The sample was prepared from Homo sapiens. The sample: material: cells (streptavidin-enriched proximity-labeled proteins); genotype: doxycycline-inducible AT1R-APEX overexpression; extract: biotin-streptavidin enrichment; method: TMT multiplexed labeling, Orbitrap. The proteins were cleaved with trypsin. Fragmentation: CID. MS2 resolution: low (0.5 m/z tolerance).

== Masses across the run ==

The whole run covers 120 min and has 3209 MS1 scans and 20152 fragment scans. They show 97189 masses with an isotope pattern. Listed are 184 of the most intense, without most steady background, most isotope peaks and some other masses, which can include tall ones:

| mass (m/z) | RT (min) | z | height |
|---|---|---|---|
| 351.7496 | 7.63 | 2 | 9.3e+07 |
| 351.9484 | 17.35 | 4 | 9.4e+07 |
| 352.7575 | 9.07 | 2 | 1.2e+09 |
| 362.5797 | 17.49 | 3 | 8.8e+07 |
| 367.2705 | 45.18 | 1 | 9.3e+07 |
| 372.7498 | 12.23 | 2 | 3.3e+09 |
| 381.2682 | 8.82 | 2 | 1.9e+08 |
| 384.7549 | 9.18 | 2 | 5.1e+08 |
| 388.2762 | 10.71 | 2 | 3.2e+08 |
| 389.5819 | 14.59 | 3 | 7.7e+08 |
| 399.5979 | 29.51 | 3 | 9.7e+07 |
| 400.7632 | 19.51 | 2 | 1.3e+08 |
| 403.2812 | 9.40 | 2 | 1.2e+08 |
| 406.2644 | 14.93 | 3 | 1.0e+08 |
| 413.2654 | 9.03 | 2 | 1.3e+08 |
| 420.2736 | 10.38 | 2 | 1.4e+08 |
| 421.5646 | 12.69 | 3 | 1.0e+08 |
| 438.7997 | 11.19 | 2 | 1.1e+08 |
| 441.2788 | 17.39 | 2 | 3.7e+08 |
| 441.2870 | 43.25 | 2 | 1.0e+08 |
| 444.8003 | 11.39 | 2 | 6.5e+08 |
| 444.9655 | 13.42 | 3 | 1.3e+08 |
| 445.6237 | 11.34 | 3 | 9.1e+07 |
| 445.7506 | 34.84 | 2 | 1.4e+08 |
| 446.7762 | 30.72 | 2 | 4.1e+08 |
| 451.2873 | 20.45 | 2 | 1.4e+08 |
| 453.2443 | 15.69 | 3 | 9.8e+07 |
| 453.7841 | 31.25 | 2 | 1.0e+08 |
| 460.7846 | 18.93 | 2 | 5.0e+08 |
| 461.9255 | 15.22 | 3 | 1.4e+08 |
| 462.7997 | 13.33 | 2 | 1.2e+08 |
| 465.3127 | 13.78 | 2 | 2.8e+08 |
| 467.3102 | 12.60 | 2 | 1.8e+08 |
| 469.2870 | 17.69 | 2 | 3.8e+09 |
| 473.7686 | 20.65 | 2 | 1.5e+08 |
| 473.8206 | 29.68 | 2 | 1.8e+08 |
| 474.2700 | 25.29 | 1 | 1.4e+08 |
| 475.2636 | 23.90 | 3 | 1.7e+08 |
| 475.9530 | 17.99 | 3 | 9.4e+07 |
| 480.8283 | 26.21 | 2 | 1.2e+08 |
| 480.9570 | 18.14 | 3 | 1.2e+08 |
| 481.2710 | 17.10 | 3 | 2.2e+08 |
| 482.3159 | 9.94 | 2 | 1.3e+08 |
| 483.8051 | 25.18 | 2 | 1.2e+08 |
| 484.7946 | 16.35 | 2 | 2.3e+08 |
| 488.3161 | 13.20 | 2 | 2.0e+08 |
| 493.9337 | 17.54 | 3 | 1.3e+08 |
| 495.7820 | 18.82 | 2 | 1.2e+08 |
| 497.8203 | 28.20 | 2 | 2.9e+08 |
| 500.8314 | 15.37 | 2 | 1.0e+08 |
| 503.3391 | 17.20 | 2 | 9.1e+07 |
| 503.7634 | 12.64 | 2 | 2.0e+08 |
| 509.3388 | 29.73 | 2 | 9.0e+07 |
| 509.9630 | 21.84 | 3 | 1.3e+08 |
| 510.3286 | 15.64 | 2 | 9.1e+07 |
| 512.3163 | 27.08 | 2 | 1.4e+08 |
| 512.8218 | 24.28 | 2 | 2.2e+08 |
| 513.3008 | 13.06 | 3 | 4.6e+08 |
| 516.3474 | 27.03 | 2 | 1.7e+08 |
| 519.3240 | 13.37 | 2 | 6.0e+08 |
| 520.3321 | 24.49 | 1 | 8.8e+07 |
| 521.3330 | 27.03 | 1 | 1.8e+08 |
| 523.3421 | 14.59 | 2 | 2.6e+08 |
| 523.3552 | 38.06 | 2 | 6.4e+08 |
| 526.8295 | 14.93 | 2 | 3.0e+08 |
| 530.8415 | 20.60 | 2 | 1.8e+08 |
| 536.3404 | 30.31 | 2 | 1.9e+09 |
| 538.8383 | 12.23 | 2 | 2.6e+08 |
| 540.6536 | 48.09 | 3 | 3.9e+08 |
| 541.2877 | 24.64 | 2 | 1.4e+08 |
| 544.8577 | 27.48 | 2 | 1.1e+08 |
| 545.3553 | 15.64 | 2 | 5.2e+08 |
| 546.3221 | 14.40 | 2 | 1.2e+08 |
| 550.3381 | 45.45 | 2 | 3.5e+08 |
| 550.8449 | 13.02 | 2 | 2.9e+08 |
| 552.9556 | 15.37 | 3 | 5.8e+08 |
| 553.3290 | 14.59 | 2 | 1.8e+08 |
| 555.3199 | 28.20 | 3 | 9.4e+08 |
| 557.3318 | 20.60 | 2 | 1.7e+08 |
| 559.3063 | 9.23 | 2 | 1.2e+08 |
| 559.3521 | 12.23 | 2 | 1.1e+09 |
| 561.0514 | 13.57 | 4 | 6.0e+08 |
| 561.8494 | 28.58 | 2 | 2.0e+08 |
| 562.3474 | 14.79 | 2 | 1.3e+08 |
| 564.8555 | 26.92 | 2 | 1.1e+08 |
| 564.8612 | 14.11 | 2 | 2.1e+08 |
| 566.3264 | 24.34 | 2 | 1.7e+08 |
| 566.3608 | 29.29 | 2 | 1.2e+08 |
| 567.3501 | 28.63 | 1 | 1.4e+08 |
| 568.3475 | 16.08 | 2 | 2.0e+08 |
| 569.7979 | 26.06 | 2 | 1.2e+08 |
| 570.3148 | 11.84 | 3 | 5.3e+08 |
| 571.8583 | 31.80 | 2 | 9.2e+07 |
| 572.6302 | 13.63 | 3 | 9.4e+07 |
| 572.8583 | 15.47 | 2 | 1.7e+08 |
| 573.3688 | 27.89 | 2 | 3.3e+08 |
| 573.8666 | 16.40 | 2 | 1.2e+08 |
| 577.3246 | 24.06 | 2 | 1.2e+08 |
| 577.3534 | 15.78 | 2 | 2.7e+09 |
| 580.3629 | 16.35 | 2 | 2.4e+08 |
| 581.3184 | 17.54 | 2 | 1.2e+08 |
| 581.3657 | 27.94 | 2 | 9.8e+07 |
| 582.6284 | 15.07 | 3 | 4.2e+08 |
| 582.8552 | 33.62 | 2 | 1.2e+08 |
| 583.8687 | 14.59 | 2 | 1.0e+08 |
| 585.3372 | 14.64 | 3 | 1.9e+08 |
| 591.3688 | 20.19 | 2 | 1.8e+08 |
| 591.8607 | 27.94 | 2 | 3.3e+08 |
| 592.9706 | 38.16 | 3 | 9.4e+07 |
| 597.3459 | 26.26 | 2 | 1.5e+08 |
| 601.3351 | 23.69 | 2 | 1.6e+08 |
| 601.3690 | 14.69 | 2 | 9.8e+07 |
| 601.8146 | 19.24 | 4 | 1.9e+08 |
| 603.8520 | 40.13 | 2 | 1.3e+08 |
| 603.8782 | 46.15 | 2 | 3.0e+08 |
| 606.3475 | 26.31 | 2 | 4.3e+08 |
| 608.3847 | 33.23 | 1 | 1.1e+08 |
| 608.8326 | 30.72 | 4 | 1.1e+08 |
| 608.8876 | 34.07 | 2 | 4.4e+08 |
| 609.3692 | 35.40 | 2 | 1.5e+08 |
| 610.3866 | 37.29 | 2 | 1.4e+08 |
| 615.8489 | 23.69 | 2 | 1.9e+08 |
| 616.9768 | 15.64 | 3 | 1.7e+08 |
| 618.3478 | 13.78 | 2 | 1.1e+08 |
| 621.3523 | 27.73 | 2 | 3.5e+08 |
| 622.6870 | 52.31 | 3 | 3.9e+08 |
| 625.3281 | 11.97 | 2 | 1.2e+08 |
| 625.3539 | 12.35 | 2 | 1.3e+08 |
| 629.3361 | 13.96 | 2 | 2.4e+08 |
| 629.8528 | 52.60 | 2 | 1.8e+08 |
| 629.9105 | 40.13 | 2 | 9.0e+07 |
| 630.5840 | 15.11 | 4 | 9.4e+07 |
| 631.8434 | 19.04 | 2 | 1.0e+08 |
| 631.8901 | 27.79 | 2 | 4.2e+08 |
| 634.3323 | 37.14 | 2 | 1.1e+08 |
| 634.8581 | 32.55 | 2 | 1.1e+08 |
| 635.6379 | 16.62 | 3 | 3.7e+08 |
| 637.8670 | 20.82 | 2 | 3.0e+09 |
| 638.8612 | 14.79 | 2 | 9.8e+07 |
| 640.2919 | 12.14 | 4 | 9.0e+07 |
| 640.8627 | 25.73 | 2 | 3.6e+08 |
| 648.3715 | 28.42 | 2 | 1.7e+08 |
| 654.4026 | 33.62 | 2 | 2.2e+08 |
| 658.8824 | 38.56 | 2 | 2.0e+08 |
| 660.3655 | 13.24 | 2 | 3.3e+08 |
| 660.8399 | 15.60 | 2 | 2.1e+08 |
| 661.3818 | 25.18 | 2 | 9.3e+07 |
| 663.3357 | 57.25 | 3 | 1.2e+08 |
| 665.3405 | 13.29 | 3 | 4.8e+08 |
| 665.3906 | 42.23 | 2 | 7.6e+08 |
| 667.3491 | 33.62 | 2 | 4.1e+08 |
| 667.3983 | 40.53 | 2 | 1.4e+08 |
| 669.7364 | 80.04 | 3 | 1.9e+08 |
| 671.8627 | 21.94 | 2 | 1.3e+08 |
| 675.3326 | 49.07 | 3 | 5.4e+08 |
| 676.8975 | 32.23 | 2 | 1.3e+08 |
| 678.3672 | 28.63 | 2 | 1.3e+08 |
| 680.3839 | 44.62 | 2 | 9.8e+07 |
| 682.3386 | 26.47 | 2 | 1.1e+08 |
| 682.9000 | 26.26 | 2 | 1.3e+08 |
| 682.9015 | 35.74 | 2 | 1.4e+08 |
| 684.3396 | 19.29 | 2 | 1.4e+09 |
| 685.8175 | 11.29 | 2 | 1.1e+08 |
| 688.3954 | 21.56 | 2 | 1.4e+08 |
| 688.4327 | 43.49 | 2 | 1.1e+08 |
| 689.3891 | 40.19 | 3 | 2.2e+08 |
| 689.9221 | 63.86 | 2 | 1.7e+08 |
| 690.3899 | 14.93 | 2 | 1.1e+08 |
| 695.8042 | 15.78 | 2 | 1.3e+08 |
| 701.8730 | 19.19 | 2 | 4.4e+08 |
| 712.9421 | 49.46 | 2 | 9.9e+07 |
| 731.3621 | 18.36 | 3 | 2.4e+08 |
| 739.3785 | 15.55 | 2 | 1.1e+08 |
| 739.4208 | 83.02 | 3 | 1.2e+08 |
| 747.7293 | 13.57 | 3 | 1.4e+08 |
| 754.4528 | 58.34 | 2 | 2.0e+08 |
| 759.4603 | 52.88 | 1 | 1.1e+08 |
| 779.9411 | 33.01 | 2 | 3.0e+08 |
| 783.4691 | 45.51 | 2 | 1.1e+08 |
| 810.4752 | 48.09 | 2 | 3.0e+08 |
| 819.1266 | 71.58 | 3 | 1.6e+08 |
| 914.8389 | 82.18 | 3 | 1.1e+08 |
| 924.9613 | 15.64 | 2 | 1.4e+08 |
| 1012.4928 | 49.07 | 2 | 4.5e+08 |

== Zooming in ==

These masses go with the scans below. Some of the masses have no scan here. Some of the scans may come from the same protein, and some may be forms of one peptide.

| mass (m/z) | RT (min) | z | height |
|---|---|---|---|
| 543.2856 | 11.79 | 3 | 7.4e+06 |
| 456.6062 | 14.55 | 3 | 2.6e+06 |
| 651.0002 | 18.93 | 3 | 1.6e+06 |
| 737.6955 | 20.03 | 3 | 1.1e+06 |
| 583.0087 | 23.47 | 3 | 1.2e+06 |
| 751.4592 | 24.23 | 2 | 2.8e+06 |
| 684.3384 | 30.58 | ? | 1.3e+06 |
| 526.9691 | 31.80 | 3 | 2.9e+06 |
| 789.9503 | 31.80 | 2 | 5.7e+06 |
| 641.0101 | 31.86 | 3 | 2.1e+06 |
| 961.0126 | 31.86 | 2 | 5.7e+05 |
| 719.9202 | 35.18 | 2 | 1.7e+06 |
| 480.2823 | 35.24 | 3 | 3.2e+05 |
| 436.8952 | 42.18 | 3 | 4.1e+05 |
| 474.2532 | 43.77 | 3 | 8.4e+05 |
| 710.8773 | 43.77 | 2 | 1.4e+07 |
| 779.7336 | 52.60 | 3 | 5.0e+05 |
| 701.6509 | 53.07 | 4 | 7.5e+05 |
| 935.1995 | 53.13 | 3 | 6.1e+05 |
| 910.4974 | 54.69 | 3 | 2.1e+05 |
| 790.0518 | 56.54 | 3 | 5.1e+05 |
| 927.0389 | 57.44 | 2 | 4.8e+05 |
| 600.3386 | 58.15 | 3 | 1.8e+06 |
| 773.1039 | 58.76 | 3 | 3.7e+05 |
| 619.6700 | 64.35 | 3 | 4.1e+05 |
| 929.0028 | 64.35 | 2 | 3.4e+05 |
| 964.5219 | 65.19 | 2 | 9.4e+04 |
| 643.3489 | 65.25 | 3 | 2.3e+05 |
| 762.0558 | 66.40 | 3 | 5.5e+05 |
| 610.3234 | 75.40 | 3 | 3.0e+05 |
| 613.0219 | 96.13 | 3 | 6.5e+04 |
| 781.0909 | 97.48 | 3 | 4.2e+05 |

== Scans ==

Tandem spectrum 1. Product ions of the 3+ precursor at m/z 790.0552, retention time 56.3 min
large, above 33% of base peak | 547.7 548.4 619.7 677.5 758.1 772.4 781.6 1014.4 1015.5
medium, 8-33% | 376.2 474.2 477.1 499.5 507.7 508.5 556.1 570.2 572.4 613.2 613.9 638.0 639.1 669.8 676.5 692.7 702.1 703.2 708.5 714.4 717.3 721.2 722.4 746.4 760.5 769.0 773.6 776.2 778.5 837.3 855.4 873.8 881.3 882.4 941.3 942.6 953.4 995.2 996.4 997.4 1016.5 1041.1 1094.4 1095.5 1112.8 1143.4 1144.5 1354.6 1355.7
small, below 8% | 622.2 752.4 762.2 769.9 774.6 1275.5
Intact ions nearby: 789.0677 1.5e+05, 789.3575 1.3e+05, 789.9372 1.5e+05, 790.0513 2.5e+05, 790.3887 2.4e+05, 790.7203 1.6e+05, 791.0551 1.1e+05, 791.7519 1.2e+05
Proposed peptide: (tmt)-TYQVC(cam)NVMEPSQNNWLR (strong)
Interpreted peaks: 474.2 [y3]; 507.7 [y8 2+]; 570.2 [y4-H2O]; 572.4 [y9 2+]; 613.2 [b8 2+]; 622.2 [b3]; 638.0 [y10 2+]; 677.5 [b9 2+]; 717.3 [b10-H2O 2+]; 873.8 [y14 2+]; 881.3 [b5]; 1014.4 [y8]; 1041.1 [b15 2+]; 1094.4 [b7]; 1143.4 [y9]; 1354.6 [b9]

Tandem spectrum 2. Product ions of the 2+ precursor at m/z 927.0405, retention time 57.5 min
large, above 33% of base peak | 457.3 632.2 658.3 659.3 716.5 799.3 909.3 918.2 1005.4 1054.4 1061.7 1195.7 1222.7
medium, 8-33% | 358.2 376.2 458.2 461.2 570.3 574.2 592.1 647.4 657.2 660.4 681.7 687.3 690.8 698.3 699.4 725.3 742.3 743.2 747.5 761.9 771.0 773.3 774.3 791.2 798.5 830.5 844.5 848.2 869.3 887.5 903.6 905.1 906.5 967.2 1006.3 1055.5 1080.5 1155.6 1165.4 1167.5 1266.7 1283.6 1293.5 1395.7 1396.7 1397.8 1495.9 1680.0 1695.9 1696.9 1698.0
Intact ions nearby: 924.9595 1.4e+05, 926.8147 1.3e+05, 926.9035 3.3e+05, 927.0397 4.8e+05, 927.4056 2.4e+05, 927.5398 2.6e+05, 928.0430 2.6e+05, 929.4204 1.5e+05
Proposed peptide: (tmt)-QVIQTPLADSLPVSR (very strong)
Interpreted peaks: 358.2 [b1]; 457.3 [b2]; 570.3 [b3]; 658.3 [y6]; 659.3 [y6 13C]; 698.3 [b4]; 773.3 [y7]; 799.3 [b5]; 844.5 [y8]; 918.2 [precursor-H2O 2+]; 1054.4 [y10]; 1055.5 [y10 13C]; 1080.5 [b8]; 1155.6 [y11]; 1195.7 [b9]; 1283.6 [y12]; 1395.7 [b11]; 1396.7 [y13]; 1397.8 [y13 13C]; 1495.9 [y14]

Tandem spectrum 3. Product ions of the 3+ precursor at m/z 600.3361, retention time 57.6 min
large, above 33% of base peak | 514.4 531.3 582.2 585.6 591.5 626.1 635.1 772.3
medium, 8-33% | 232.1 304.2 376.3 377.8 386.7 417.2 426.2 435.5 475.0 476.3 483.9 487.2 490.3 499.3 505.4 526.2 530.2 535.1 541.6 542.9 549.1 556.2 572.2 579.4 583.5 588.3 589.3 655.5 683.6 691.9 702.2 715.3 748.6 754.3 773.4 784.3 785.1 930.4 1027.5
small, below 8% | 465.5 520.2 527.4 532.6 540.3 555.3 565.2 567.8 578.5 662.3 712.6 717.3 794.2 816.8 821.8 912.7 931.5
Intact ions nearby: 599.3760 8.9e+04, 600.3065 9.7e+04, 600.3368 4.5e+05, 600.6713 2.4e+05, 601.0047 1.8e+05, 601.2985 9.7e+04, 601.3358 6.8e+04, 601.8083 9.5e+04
Proposed peptide: (tmt)-TTVPSGPPMTAILER (very strong)
Interpreted peaks: 417.2 [y3 or y7 2+]; 426.2 [b7-H2O 2+]; 465.5 [y8 2+]; 483.9 [b8 2+]; 514.4 [y9 2+]; 530.2 [y4]; 531.3 [b3]; 540.3 [b9-H2O 2+]; 542.9 [y10 2+]; 549.1 [b9 2+]; 635.1 [y12 2+ or b11 2+]; 691.9 [b12 2+]; 702.2 [y6]; 715.3 [b5]; 748.6 [b13 2+]; 754.3 [b6-H2O]; 772.3 [b6]; 773.4 [b6 13C]; 930.4 [y8]; 931.5 [y8 13C]; 1027.5 [y9]

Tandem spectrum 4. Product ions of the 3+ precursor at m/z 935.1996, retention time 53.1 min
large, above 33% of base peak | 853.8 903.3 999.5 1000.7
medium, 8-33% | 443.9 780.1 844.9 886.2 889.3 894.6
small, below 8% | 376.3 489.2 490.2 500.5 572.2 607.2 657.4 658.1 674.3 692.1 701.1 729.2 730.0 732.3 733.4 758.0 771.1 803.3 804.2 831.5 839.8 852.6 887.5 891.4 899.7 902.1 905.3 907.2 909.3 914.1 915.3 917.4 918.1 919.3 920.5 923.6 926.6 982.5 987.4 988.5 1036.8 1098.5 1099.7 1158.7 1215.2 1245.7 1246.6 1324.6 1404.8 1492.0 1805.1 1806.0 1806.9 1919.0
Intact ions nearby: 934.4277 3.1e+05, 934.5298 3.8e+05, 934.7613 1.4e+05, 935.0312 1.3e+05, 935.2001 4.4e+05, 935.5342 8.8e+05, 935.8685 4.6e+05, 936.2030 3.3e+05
Proposed peptide: (tmt)-SK(tmt)PDTPQTSGTFVPVANELK(tmt) (very strong)
Interpreted peaks: 376.3 [y1]; 443.9 [b4 2+]; 489.2 [y2]; 490.2 [y2 13C]; 674.3 [b2]; 729.2 [b10 2+]; 732.3 [y4]; 733.4 [y4 13C]; 780.1 [b11 2+]; 803.3 [y5]; 804.2 [y5 13C]; 844.9 [b12-NH3 2+ or b12-H2O 2+]; 853.8 [b12 2+]; 903.3 [b13 2+]; 982.5 [y7-NH3]; 987.4 [b5]; 988.5 [b5 13C]; 999.5 [y7]; 1098.5 [y8]; 1099.7 [y8 13C]; 1245.7 [y9]

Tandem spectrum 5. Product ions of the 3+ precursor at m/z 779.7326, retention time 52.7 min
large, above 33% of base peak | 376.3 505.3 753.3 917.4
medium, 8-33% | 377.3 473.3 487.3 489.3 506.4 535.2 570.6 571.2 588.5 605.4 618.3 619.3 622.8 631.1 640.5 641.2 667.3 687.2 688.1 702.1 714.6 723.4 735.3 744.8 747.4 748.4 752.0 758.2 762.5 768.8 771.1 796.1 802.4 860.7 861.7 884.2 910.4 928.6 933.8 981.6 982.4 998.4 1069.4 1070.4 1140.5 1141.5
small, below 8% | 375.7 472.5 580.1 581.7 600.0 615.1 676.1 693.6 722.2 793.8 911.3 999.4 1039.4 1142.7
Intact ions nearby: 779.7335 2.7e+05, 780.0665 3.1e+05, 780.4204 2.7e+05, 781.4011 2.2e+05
Proposed peptide: (tmt)-NDEVDPVAASAEYELEK(tmt) (very strong)
Interpreted peaks: 376.3 [y1]; 377.3 [y1 13C]; 487.3 [y2-H2O]; 505.3 [y2]; 506.4 [y2 13C]; 535.2 [b8 2+]; 571.2 [b3-NH3 or b9 2+]; 605.4 [b10-H2O 2+]; 618.3 [y3]; 619.3 [y3 13C]; 687.2 [b4]; 714.6 [b12 2+]; 747.4 [y4]; 748.4 [y4 13C]; 768.8 [y12 2+]; 796.1 [b13 2+]; 802.4 [b5]; 860.7 [b14 2+]; 910.4 [y5]; 917.4 [b15 2+]; 981.6 [b16 2+]; 998.4 [b7]; 999.4 [b7 13C]; 1039.4 [y6]; 1069.4 [b8]; 1140.5 [b9]

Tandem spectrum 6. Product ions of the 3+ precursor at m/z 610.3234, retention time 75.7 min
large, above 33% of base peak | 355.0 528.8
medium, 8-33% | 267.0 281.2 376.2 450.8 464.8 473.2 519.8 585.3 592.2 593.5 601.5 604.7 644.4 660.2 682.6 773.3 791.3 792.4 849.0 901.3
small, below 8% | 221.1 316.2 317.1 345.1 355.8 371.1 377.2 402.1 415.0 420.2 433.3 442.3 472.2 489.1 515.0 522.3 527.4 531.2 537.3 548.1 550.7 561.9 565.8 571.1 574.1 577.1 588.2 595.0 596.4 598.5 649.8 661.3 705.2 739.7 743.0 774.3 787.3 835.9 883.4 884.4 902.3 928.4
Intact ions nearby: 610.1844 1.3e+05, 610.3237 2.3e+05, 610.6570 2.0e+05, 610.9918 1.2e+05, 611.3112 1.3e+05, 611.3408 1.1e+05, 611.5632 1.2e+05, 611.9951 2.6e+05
Proposed peptide: (tmt)-DWLFHQIEENLR (very strong)
Interpreted peaks: 345.1 [b1]; 402.1 [y3]; 464.8 [b5 2+]; 519.8 [y8 2+ or b6-H2O 2+]; 528.8 [b6 2+]; 585.3 [b7 2+]; 593.5 [y9 2+]; 644.4 [b3]; 660.2 [y5]; 661.3 [y5 13C]; 773.3 [y6]; 774.3 [y6 13C]; 791.3 [b4]; 792.4 [b4 13C]; 901.3 [y7]; 902.3 [y7 13C]; 928.4 [b5]

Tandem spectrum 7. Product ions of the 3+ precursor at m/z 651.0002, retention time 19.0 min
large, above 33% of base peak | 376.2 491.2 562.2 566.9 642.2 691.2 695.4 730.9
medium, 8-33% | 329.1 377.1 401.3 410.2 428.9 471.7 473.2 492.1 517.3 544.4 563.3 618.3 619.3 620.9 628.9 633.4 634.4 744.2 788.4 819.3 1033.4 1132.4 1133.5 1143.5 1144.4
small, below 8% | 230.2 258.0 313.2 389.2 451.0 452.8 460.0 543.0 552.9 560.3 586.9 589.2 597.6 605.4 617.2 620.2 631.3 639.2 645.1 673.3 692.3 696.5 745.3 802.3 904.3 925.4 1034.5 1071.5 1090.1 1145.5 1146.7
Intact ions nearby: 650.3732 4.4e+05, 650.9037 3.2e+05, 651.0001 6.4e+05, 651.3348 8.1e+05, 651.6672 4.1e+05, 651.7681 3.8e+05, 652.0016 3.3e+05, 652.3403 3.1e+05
Proposed peptide: (tmt)-TGEQVC(cam)EVQEADK(tmt) (very strong)
Interpreted peaks: 376.2 [y1]; 377.1 [y1 13C]; 410.2 [y5 2+]; 452.8 [b6 2+]; 473.2 [y2-H2O]; 491.2 [y2]; 492.1 [y2 13C]; 517.3 [b7 2+]; 562.2 [y3]; 563.3 [y3 13C]; 566.9 [b8 2+]; 617.2 [a4]; 673.3 [y4-H2O]; 691.2 [y4]; 692.3 [y4 13C]; 695.4 [b10 2+]; 730.9 [b11 2+]; 744.2 [b5]; 745.3 [b5 13C]; 788.4 [b12 2+]; 819.3 [y5]; 904.3 [b6]; 1033.4 [b7]; 1034.5 [b7 13C]; 1132.4 [b8]; 1133.5 [b8 13C]

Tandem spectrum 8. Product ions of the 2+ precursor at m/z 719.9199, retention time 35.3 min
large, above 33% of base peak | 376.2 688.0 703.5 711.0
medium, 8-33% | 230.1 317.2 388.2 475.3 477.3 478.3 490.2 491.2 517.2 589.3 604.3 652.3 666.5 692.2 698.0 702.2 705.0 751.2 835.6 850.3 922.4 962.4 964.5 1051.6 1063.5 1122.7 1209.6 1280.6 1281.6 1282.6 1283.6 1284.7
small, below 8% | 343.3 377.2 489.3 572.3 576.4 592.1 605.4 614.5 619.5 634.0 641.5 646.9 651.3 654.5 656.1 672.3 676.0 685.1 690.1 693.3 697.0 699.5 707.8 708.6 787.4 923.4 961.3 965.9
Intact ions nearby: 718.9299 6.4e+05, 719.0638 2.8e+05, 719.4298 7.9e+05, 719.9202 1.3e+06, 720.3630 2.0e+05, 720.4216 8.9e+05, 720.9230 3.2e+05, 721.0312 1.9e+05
Proposed peptide: (tmt)-SAESFVNVK(tmt) (very strong)
Interpreted peaks: 317.2 [b1]; 376.2 [y1]; 377.2 [y1 13C]; 388.2 [b2]; 475.3 [y2]; 489.3 [a3]; 517.2 [b3]; 572.3 [y3-NH3]; 589.3 [y3]; 604.3 [b4]; 605.4 [b4 13C]; 711.0 [precursor-H2O 2+]; 751.2 [b5]; 835.6 [y5]; 850.3 [b6]; 922.4 [y6]; 923.4 [y6 13C]; 964.5 [b7]; 1051.6 [y7]; 1063.5 [b8]; 1122.7 [y8]

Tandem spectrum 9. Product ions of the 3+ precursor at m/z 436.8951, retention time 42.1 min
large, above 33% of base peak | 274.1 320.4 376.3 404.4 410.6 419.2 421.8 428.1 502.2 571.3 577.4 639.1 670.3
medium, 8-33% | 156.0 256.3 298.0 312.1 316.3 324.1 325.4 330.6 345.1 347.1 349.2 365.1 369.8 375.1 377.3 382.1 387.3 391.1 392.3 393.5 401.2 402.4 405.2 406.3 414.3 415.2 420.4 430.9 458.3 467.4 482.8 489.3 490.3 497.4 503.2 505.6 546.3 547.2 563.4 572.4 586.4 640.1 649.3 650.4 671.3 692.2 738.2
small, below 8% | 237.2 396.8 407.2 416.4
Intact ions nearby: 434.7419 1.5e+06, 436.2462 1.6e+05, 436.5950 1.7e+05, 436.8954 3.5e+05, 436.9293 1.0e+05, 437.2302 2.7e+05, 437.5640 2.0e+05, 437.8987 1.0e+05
Proposed peptide: (tmt)-DLLVHWC(cam)H (very strong)
Interpreted peaks: 156.0 [y1]; 320.4 [y4 2+]; 345.1 [b1]; 369.8 [y5 2+]; 404.4 [b5 2+]; 430.9 [precursor-H2O 3+]; 458.3 [b2]; 482.8 [y7 2+]; 497.4 [b6 2+]; 502.2 [y3]; 503.2 [y3 13C]; 571.3 [b3]; 572.4 [b3 13C]; 577.4 [b7 2+]; 639.1 [y4]; 640.1 [y4 13C]; 670.3 [b4]; 671.3 [b4 13C]; 738.2 [y5]

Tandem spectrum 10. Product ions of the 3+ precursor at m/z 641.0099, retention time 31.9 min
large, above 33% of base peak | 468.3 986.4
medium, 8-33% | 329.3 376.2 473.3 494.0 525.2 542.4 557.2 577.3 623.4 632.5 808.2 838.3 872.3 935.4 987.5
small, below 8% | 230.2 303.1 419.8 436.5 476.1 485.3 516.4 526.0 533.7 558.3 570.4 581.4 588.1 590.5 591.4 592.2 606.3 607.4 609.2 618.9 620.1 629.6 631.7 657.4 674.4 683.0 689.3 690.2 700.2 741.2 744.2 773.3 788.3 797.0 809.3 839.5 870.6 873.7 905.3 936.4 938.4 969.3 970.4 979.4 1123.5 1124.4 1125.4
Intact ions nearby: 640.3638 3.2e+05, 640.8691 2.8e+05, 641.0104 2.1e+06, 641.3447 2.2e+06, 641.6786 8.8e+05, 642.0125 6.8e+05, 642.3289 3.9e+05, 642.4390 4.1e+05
Proposed peptide: (tmt)-VQISSQNPPPSPMPGR (very strong)
Interpreted peaks: 329.3 [b1 or y3]; 419.8 [y8 2+]; 468.3 [y9 2+]; 494.0 [b7 2+]; 525.2 [y10 2+]; 542.4 [b8 2+ or a3]; 557.2 [y5]; 558.3 [y5 13C]; 570.4 [b3]; 632.5 [y12 2+]; 657.4 [b4]; 741.2 [y7]; 744.2 [b5]; 838.3 [y8]; 839.5 [y8 13C]; 872.3 [b6]; 935.4 [y9]; 936.4 [y9 13C]; 986.4 [b7]; 987.5 [b7 13C]

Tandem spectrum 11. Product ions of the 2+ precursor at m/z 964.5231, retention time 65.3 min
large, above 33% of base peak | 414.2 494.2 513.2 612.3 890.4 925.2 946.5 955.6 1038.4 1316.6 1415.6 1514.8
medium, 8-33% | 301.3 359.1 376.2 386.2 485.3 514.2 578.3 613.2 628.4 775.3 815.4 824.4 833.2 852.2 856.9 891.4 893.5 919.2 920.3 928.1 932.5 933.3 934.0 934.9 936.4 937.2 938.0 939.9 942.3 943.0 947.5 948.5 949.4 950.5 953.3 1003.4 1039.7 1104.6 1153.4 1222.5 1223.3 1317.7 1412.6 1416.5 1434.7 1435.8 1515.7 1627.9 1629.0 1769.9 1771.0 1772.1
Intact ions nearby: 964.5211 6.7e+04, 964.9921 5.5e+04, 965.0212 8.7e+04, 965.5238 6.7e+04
Proposed peptide: (tmt)-AIVVYDITNTDTFAR (very strong)
Interpreted peaks: 301.3 [b1]; 376.2 [y3-NH3]; 386.2 [a2]; 414.2 [b2]; 485.3 [a3]; 494.2 [y4]; 513.2 [b3]; 514.2 [b3 13C]; 612.3 [b4]; 613.2 [b4 13C]; 775.3 [b5]; 824.4 [y7]; 890.4 [b6]; 891.4 [b6 13C]; 925.2 [y8]; 955.6 [precursor-H2O 2+]; 1003.4 [b7]; 1038.4 [y9]; 1104.6 [b8]; 1153.4 [y10]; 1316.6 [y11]; 1317.7 [y11 13C]; 1415.6 [y12]; 1416.5 [y12 13C]; 1434.7 [b11]; 1435.8 [b11 13C]; 1514.8 [y13]; 1515.7 [y13 13C]

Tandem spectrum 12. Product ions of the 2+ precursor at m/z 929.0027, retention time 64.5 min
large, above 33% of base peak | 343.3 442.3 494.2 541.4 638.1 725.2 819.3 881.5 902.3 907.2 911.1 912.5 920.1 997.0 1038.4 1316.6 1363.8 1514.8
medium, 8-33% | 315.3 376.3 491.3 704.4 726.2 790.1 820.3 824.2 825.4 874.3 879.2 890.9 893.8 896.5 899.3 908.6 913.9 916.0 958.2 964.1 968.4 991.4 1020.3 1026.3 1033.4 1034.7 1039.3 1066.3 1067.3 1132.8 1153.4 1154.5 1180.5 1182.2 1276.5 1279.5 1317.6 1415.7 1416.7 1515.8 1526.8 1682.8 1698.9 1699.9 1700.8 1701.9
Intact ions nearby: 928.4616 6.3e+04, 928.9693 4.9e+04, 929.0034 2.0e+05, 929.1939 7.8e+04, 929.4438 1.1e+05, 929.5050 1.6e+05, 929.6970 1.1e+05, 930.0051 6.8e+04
Compared with scan 11, the neutral mass is about 71.04 Da lighter. The peaks in common include that scan's y4, y7, y9, y10, y11, y12 and y13. Shifted by that mass: that scan's b2 to 343.3 (b1 here), b3 to 442.3 (b2 here), b4 to 541.4 (b3 here), b5 to 704.4 (b4 here), b6 to 819.3 (b5 here).
Proposed peptide: (tmt)-IVVYDITNTDTFAR (very strong)
Interpreted peaks: 315.3 [a1]; 343.3 [b1]; 376.3 [y3-NH3]; 442.3 [b2]; 494.2 [y4]; 541.4 [b3]; 704.4 [b4]; 819.3 [b5]; 820.3 [b5 13C]; 824.2 [y7]; 825.4 [y7 13C]; 920.1 [precursor-H2O 2+]; 1033.4 [b7]; 1038.4 [y9]; 1039.3 [y9 13C]; 1153.4 [y10]; 1154.5 [y10 13C]; 1316.6 [y11]; 1317.6 [y11 13C]; 1363.8 [b10]; 1415.7 [y12]; 1416.7 [y12 13C]; 1514.8 [y13]; 1515.8 [y13 13C]; 1682.8 [b13]

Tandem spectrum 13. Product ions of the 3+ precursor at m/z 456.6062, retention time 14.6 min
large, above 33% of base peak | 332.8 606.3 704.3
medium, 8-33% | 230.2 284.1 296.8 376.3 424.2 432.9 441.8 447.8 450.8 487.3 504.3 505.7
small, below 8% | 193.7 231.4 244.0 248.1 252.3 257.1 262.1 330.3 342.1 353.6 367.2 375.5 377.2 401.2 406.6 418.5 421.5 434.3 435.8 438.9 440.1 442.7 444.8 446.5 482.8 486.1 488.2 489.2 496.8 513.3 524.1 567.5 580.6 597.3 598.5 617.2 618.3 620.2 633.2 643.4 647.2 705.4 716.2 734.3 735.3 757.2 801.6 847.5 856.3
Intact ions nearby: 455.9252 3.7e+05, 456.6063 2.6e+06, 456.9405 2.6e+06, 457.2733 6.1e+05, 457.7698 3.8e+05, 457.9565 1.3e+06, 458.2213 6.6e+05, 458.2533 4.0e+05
Proposed peptide: (tmt)-RYDSLQK(tmt) (very strong)
Interpreted peaks: 332.8 [b3 2+]; 376.3 [y1 or b4 2+]; 432.9 [b5 2+]; 450.8 [precursor-H2O 3+]; 487.3 [y2-NH3]; 488.2 [y2-NH3 13C]; 496.8 [b6 2+]; 504.3 [y2]; 617.2 [y3]; 618.3 [y3 13C]; 704.3 [y4]; 705.4 [y4 13C]

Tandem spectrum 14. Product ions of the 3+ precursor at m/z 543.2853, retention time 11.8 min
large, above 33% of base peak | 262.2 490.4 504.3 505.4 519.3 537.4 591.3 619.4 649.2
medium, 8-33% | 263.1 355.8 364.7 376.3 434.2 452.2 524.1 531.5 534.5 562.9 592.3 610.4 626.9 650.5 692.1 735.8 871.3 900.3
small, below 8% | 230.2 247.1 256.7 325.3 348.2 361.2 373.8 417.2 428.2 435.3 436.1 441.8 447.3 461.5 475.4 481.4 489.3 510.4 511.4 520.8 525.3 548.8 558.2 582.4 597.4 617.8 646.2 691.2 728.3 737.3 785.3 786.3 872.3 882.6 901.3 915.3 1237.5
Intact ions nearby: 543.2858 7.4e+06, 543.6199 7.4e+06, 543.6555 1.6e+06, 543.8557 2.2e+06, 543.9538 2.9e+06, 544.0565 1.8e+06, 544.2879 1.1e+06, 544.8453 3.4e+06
Proposed peptide: (tmt)-C(cam)VC(cam)PPGHSGAK(tmt) (very strong)
Interpreted peaks: 355.8 [y5-H2O 2+]; 364.7 [y5 2+]; 376.3 [y1]; 447.3 [y2]; 489.3 [b2]; 490.4 [y8 2+]; 504.3 [y3]; 519.3 [b7 2+]; 537.4 [precursor-H2O 3+]; 562.9 [b8 2+]; 591.3 [y4 or b9 2+]; 619.4 [y10 2+]; 626.9 [b10 2+]; 649.2 [b3]; 785.3 [y6]; 882.6 [y7]; 900.3 [b6]; 901.3 [b6 13C]

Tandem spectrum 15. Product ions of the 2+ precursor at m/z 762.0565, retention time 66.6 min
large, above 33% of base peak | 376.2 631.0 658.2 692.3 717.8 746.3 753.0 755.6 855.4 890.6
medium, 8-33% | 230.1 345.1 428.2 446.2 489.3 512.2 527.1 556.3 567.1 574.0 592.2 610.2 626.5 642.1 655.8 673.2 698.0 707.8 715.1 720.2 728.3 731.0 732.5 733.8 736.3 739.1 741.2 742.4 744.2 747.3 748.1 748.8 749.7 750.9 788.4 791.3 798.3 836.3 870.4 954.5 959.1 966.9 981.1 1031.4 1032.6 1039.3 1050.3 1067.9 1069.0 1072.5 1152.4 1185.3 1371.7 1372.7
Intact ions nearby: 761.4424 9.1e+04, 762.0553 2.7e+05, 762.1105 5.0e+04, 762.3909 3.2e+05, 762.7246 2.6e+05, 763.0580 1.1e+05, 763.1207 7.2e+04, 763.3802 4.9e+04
Proposed peptide: unknown

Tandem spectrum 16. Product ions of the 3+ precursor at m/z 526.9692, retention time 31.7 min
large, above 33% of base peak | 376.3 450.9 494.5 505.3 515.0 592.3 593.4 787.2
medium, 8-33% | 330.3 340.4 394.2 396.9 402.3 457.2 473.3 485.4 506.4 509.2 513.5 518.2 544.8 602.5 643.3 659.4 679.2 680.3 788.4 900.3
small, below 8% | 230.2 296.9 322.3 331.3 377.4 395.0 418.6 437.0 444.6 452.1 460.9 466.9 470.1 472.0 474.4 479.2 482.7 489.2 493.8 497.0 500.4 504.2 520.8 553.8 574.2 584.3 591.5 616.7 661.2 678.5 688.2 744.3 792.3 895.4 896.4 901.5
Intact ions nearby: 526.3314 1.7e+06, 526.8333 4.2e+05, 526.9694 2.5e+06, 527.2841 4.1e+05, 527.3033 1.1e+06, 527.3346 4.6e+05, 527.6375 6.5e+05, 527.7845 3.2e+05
Proposed peptide: (tmt)-VQAMQISSEK(tmt) (very strong)
Interpreted peaks: 330.3 [b4 2+]; 340.4 [y4 2+]; 376.3 [y1]; 377.4 [y1 13C]; 394.2 [b5 2+]; 396.9 [y5 2+]; 450.9 [b6 2+]; 457.2 [b2]; 460.9 [y6 2+]; 485.4 [b7-H2O 2+]; 494.5 [b7 2+]; 505.3 [y2]; 506.4 [y2 13C]; 574.2 [y3-H2O]; 592.3 [y3]; 593.4 [b9-H2O 2+]; 602.5 [b9 2+]; 659.4 [b4]; 679.2 [y4]; 680.3 [y4 13C]; 787.2 [b5]; 788.4 [b5 13C]; 792.3 [y5]; 900.3 [b6]

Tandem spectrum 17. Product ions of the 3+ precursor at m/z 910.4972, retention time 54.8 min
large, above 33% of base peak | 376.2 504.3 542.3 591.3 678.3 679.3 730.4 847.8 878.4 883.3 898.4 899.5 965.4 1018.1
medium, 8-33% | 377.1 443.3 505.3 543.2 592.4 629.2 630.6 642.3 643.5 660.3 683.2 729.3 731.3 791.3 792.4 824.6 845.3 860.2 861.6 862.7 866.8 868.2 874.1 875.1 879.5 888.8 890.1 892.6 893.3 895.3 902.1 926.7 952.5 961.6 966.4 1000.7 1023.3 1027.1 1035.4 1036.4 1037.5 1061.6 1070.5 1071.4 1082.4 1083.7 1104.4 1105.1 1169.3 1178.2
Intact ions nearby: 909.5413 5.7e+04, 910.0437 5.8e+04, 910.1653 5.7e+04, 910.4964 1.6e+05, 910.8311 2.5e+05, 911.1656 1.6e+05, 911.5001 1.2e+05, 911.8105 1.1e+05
Proposed peptide: (tmt)-NVVSTPAPSPDASQLASSLSSQK(tmt) (very strong)
Interpreted peaks: 376.2 [y1]; 377.1 [y1 13C]; 443.3 [b2]; 504.3 [y2]; 505.3 [y2 13C]; 542.3 [b3]; 543.2 [b3 13C]; 591.3 [y3]; 592.4 [y3 13C]; 629.2 [b4]; 660.3 [y4-H2O]; 678.3 [y4]; 679.3 [y4 13C]; 683.2 [b12 2+ or y11 2+]; 730.4 [b5]; 731.3 [b5 13C]; 791.3 [y5 or b14 2+]; 824.6 [y14 2+]; 847.8 [b15 2+]; 868.2 [y15 2+]; 878.4 [y6]; 883.3 [b16 2+]; 898.4 [b7]; 965.4 [y7]; 966.4 [y7 13C]; 1000.7 [y18 2+]; 1036.4 [y8]; 1037.5 [y8 13C]; 1070.5 [b20 2+]; 1082.4 [b9]

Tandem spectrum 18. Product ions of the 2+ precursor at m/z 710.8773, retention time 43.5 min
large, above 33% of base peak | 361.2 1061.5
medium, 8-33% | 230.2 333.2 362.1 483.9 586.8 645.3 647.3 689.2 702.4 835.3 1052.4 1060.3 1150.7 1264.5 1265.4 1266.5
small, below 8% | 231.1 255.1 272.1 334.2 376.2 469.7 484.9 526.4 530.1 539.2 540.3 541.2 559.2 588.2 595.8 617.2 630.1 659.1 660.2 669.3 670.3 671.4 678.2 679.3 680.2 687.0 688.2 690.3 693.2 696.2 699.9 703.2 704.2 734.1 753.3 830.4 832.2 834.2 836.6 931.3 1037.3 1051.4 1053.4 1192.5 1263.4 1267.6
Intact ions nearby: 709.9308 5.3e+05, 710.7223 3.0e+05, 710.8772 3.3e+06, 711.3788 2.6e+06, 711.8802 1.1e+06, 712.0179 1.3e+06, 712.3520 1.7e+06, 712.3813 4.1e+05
Proposed peptide: (tmt)-MPETFSNLPR (very strong)
Interpreted peaks: 255.1 [y2-NH3]; 272.1 [y2]; 333.2 [a1]; 361.2 [b1]; 362.1 [b1 13C]; 559.2 [a3]; 834.2 [y7]; 835.3 [b5]; 1060.3 [y9]

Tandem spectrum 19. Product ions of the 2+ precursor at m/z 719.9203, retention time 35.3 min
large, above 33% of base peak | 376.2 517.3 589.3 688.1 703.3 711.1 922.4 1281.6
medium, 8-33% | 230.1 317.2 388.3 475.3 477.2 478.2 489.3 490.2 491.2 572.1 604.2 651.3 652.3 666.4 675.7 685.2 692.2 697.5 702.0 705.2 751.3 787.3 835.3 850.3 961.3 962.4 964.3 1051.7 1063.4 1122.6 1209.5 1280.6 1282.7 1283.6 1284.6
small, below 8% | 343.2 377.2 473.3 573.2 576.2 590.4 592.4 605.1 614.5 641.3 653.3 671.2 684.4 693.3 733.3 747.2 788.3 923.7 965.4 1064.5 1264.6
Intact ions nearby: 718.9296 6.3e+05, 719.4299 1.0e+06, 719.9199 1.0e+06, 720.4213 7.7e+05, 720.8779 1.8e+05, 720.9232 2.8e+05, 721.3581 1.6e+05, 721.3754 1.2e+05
The same precursor as scan 8 and at about the same time. Shared peaks include scan 8's b7, b8, y1, y2, y3, y5, y6 and y8.
Proposed peptide: (tmt)-SAESFVNVK(tmt) (very strong)
Interpreted peaks: 317.2 [b1]; 376.2 [y1]; 377.2 [y1 13C]; 388.3 [b2]; 475.3 [y2]; 489.3 [a3]; 517.3 [b3]; 576.2 [a4]; 589.3 [y3]; 590.4 [y3 13C]; 604.2 [b4]; 605.1 [b4 13C]; 711.1 [precursor-H2O 2+]; 733.3 [b5-H2O]; 751.3 [b5]; 835.3 [y5]; 850.3 [b6]; 922.4 [y6]; 964.3 [b7]; 965.4 [b7 13C]; 1063.4 [b8]; 1064.5 [b8 13C]; 1122.6 [y8]

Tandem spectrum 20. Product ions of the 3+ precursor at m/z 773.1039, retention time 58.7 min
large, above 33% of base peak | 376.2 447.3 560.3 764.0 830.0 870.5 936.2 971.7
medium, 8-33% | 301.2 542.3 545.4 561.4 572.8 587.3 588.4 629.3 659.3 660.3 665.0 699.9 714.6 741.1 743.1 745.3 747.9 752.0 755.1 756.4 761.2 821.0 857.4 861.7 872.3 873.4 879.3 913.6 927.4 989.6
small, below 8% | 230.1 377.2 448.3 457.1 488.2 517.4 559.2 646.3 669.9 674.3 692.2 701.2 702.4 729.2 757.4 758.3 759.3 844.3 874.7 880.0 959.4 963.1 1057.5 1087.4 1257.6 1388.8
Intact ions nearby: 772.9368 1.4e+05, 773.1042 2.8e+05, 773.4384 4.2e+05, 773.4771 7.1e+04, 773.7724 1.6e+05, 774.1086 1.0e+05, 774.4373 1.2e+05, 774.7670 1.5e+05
Proposed peptide: (tmt)-QIAC(cam)GISQGLADNTVIAK(tmt) (very strong)
Interpreted peaks: 376.2 [y1]; 377.2 [y1 13C]; 447.3 [y2]; 448.3 [y2 13C]; 542.3 [b3 or y3-H2O]; 560.3 [y3]; 561.4 [y3 13C]; 572.8 [b9 2+]; 587.3 [y9 2+]; 629.3 [b10 2+]; 659.3 [y4]; 660.3 [y4 13C]; 665.0 [b11 2+]; 674.3 [a4]; 702.4 [b4]; 821.0 [b14-H2O 2+]; 830.0 [b14 2+]; 857.4 [y6-NH3]; 870.5 [b15-H2O 2+]; 872.3 [b6]; 873.4 [b6 13C]; 874.7 [y6]; 879.3 [b15 2+ or y15-H2O 2+]; 936.2 [b16 2+]; 959.4 [b7]; 971.7 [b17 2+]; 989.6 [y7]; 1087.4 [b8]; 1257.6 [b10]

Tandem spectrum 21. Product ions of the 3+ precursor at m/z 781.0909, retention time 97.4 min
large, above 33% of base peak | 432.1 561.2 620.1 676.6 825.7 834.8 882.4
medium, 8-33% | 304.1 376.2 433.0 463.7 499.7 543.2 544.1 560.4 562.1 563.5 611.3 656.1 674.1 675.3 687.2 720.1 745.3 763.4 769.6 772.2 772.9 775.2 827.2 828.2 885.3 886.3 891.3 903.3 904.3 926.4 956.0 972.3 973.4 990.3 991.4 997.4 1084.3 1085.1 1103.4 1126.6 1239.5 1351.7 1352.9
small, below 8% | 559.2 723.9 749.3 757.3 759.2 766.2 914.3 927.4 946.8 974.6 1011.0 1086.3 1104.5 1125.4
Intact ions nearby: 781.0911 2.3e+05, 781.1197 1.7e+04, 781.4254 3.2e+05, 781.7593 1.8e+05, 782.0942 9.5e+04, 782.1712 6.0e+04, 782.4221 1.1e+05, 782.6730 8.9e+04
Proposed peptide: (tmt)-PGQVSEVAQLISQTLEQER (very strong)
Interpreted peaks: 304.1 [y2]; 432.1 [y3]; 433.0 [y3 13C]; 543.2 [y9-H2O 2+ or y4-H2O]; 561.2 [y4]; 563.5 [b9 2+]; 611.3 [b4]; 620.1 [b10 2+]; 656.1 [y5-H2O]; 674.1 [y5]; 676.6 [b11 2+]; 720.1 [b12 2+]; 757.3 [y6-H2O]; 775.2 [y6]; 827.2 [b6]; 834.8 [b14 2+]; 885.3 [y7-H2O]; 891.3 [b15 2+]; 903.3 [y7]; 926.4 [b7]; 972.3 [y8-H2O]; 973.4 [y8-NH3]; 974.6 [y8-NH3 13C]; 990.3 [y8]; 997.4 [b8]; 1084.3 [b18 2+]; 1103.4 [y9]; 1104.5 [y9 13C]; 1125.4 [b9]; 1351.7 [b11]

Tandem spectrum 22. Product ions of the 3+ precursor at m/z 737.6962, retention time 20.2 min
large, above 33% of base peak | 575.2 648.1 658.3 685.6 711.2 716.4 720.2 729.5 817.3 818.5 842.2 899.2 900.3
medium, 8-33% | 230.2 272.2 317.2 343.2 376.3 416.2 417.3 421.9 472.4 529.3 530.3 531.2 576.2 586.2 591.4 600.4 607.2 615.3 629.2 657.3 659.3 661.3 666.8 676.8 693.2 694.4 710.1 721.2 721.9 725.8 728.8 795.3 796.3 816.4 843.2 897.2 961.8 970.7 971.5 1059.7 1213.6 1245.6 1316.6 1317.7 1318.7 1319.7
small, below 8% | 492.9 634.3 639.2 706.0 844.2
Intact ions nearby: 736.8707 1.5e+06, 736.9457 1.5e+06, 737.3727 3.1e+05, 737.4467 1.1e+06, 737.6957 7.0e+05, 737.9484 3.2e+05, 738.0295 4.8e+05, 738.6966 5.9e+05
Proposed peptide: (tmt)-DTEPGPASGGTLGPSGEEAPR (very strong)
Interpreted peaks: 272.2 [y2]; 317.2 [a1]; 343.2 [y3]; 421.9 [y8 2+]; 472.4 [y4]; 492.9 [b8 2+]; 575.2 [b3]; 576.2 [b3 13C]; 586.2 [y12 2+]; 591.4 [b11-H2O 2+]; 600.4 [b11 2+]; 658.3 [y6]; 685.6 [b13 2+]; 693.2 [y15 2+]; 711.2 [b5-H2O]; 818.5 [y18 2+]; 842.2 [y8]; 843.2 [y8 13C]; 897.2 [b7]; 899.2 [y9]; 970.7 [b19 2+]

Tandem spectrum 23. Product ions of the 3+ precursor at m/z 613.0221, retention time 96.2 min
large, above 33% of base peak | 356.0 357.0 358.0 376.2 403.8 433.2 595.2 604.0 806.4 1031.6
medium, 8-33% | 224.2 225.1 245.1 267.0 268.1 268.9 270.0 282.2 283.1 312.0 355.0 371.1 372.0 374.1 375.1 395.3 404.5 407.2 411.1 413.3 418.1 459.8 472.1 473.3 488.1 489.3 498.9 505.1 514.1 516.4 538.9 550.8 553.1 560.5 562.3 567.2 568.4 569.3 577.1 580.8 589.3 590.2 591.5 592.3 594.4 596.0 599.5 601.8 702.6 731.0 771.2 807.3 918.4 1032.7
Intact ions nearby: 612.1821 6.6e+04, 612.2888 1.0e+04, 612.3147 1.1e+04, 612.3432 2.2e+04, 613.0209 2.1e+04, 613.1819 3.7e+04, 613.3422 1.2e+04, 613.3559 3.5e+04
Proposed peptide: (tmt)-IDALEFLPFEGK(tmt) (strong)
Interpreted peaks: 376.2 [y1]; 403.8 [y5 2+]; 433.2 [y2]; 459.8 [b6 2+]; 516.4 [b7 2+]; 562.3 [y3]; 806.4 [y5]; 807.3 [y5 13C]; 918.4 [b6]; 1031.6 [b7]; 1032.7 [b7 13C]

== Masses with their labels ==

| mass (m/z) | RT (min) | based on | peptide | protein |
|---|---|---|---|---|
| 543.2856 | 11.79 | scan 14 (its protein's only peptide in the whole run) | (tmt)-C(cam)VC(cam)PPGHSGAK(tmt) | JAG1 (rests on one peptide) |
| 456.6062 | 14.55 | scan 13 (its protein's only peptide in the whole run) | (tmt)-RYDSLQK(tmt) | CEP85 (rests on one peptide) |
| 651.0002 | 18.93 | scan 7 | (tmt)-TGEQVC(cam)EVQEADK(tmt) | ALDH1A2 |
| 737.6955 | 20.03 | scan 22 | (tmt)-DTEPGPASGGTLGPSGEEAPR | MTSS2 |
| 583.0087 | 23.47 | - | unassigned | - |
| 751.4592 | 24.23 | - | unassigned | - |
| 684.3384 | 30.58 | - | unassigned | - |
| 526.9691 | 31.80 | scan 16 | (tmt)-VQAMQISSEK(tmt) | CDV3 |
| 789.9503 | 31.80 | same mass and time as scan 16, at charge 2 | (tmt)-VQAMQISSEK(tmt) | CDV3 |
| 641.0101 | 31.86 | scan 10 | (tmt)-VQISSQNPPPSPMPGR | TANC1 |
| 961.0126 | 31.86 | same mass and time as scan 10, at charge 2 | (tmt)-VQISSQNPPPSPMPGR | TANC1 |
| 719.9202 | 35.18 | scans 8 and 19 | (tmt)-SAESFVNVK(tmt) | RAB35 |
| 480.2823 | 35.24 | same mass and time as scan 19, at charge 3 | (tmt)-SAESFVNVK(tmt) | RAB35 |
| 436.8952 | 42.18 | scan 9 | (tmt)-DLLVHWC(cam)H | LANCL1 |
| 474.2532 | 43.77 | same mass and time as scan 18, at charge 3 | (tmt)-MPETFSNLPR | NDFIP1 |
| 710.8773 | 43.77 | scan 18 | (tmt)-MPETFSNLPR | NDFIP1 |
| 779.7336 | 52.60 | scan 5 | (tmt)-NDEVDPVAASAEYELEK(tmt) | PPP1R9A |
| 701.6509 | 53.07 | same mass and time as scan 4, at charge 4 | (tmt)-SK(tmt)PDTPQTSGTFVPVANELK(tmt) | MYO1D |
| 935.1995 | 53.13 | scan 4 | (tmt)-SK(tmt)PDTPQTSGTFVPVANELK(tmt) | MYO1D |
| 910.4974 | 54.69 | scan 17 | (tmt)-NVVSTPAPSPDASQLASSLSSQK(tmt) | LMO7 |
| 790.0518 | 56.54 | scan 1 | (tmt)-TYQVC(cam)NVMEPSQNNWLR | EPHA4 |
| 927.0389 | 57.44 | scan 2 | (tmt)-QVIQTPLADSLPVSR | SBF1 |
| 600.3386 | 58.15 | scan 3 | (tmt)-TTVPSGPPMTAILER | SBF1 |
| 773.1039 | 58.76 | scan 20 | (tmt)-QIAC(cam)GISQGLADNTVIAK(tmt) | TARS1 |
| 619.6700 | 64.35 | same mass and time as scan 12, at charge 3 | (tmt)-IVVYDITNTDTFAR | RAB5C |
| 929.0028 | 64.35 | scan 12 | (tmt)-IVVYDITNTDTFAR | RAB5C |
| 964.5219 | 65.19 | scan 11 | (tmt)-AIVVYDITNTDTFAR | RAB5C |
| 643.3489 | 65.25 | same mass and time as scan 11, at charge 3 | (tmt)-AIVVYDITNTDTFAR | RAB5C |
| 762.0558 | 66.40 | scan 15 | unassigned | - |
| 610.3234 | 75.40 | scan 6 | (tmt)-DWLFHQIEENLR | TANC1 |
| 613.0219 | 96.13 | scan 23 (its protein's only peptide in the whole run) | (tmt)-IDALEFLPFEGK(tmt) | TRMT11 (rests on one peptide) |
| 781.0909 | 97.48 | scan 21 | (tmt)-PGQVSEVAQLISQTLEQER | PPP1R9A |

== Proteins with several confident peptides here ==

- Scans 2 and 3: 2 peptides of Myotubularin-related protein 5 (SBF1, O95248). These scans cover residues 195-209 and 538-552 of its 1868 residues.
- Scans 5 and 21: 2 peptides of Neurabin-1 (PPP1R9A, Q9ULJ8). These scans cover residues 479-495 and 593-611 of its 1098 residues.
- Scans 6 and 10: 2 peptides of Protein TANC1 (TANC1, Q9C0D5). These scans cover residues 389-400 and 1554-1569 of its 1861 residues.
- Scans 11 and 12: 2 peptides of Ras-related protein Rab-5C (RAB5C, P51148). These scans cover residues 97-111 of its 216 residues.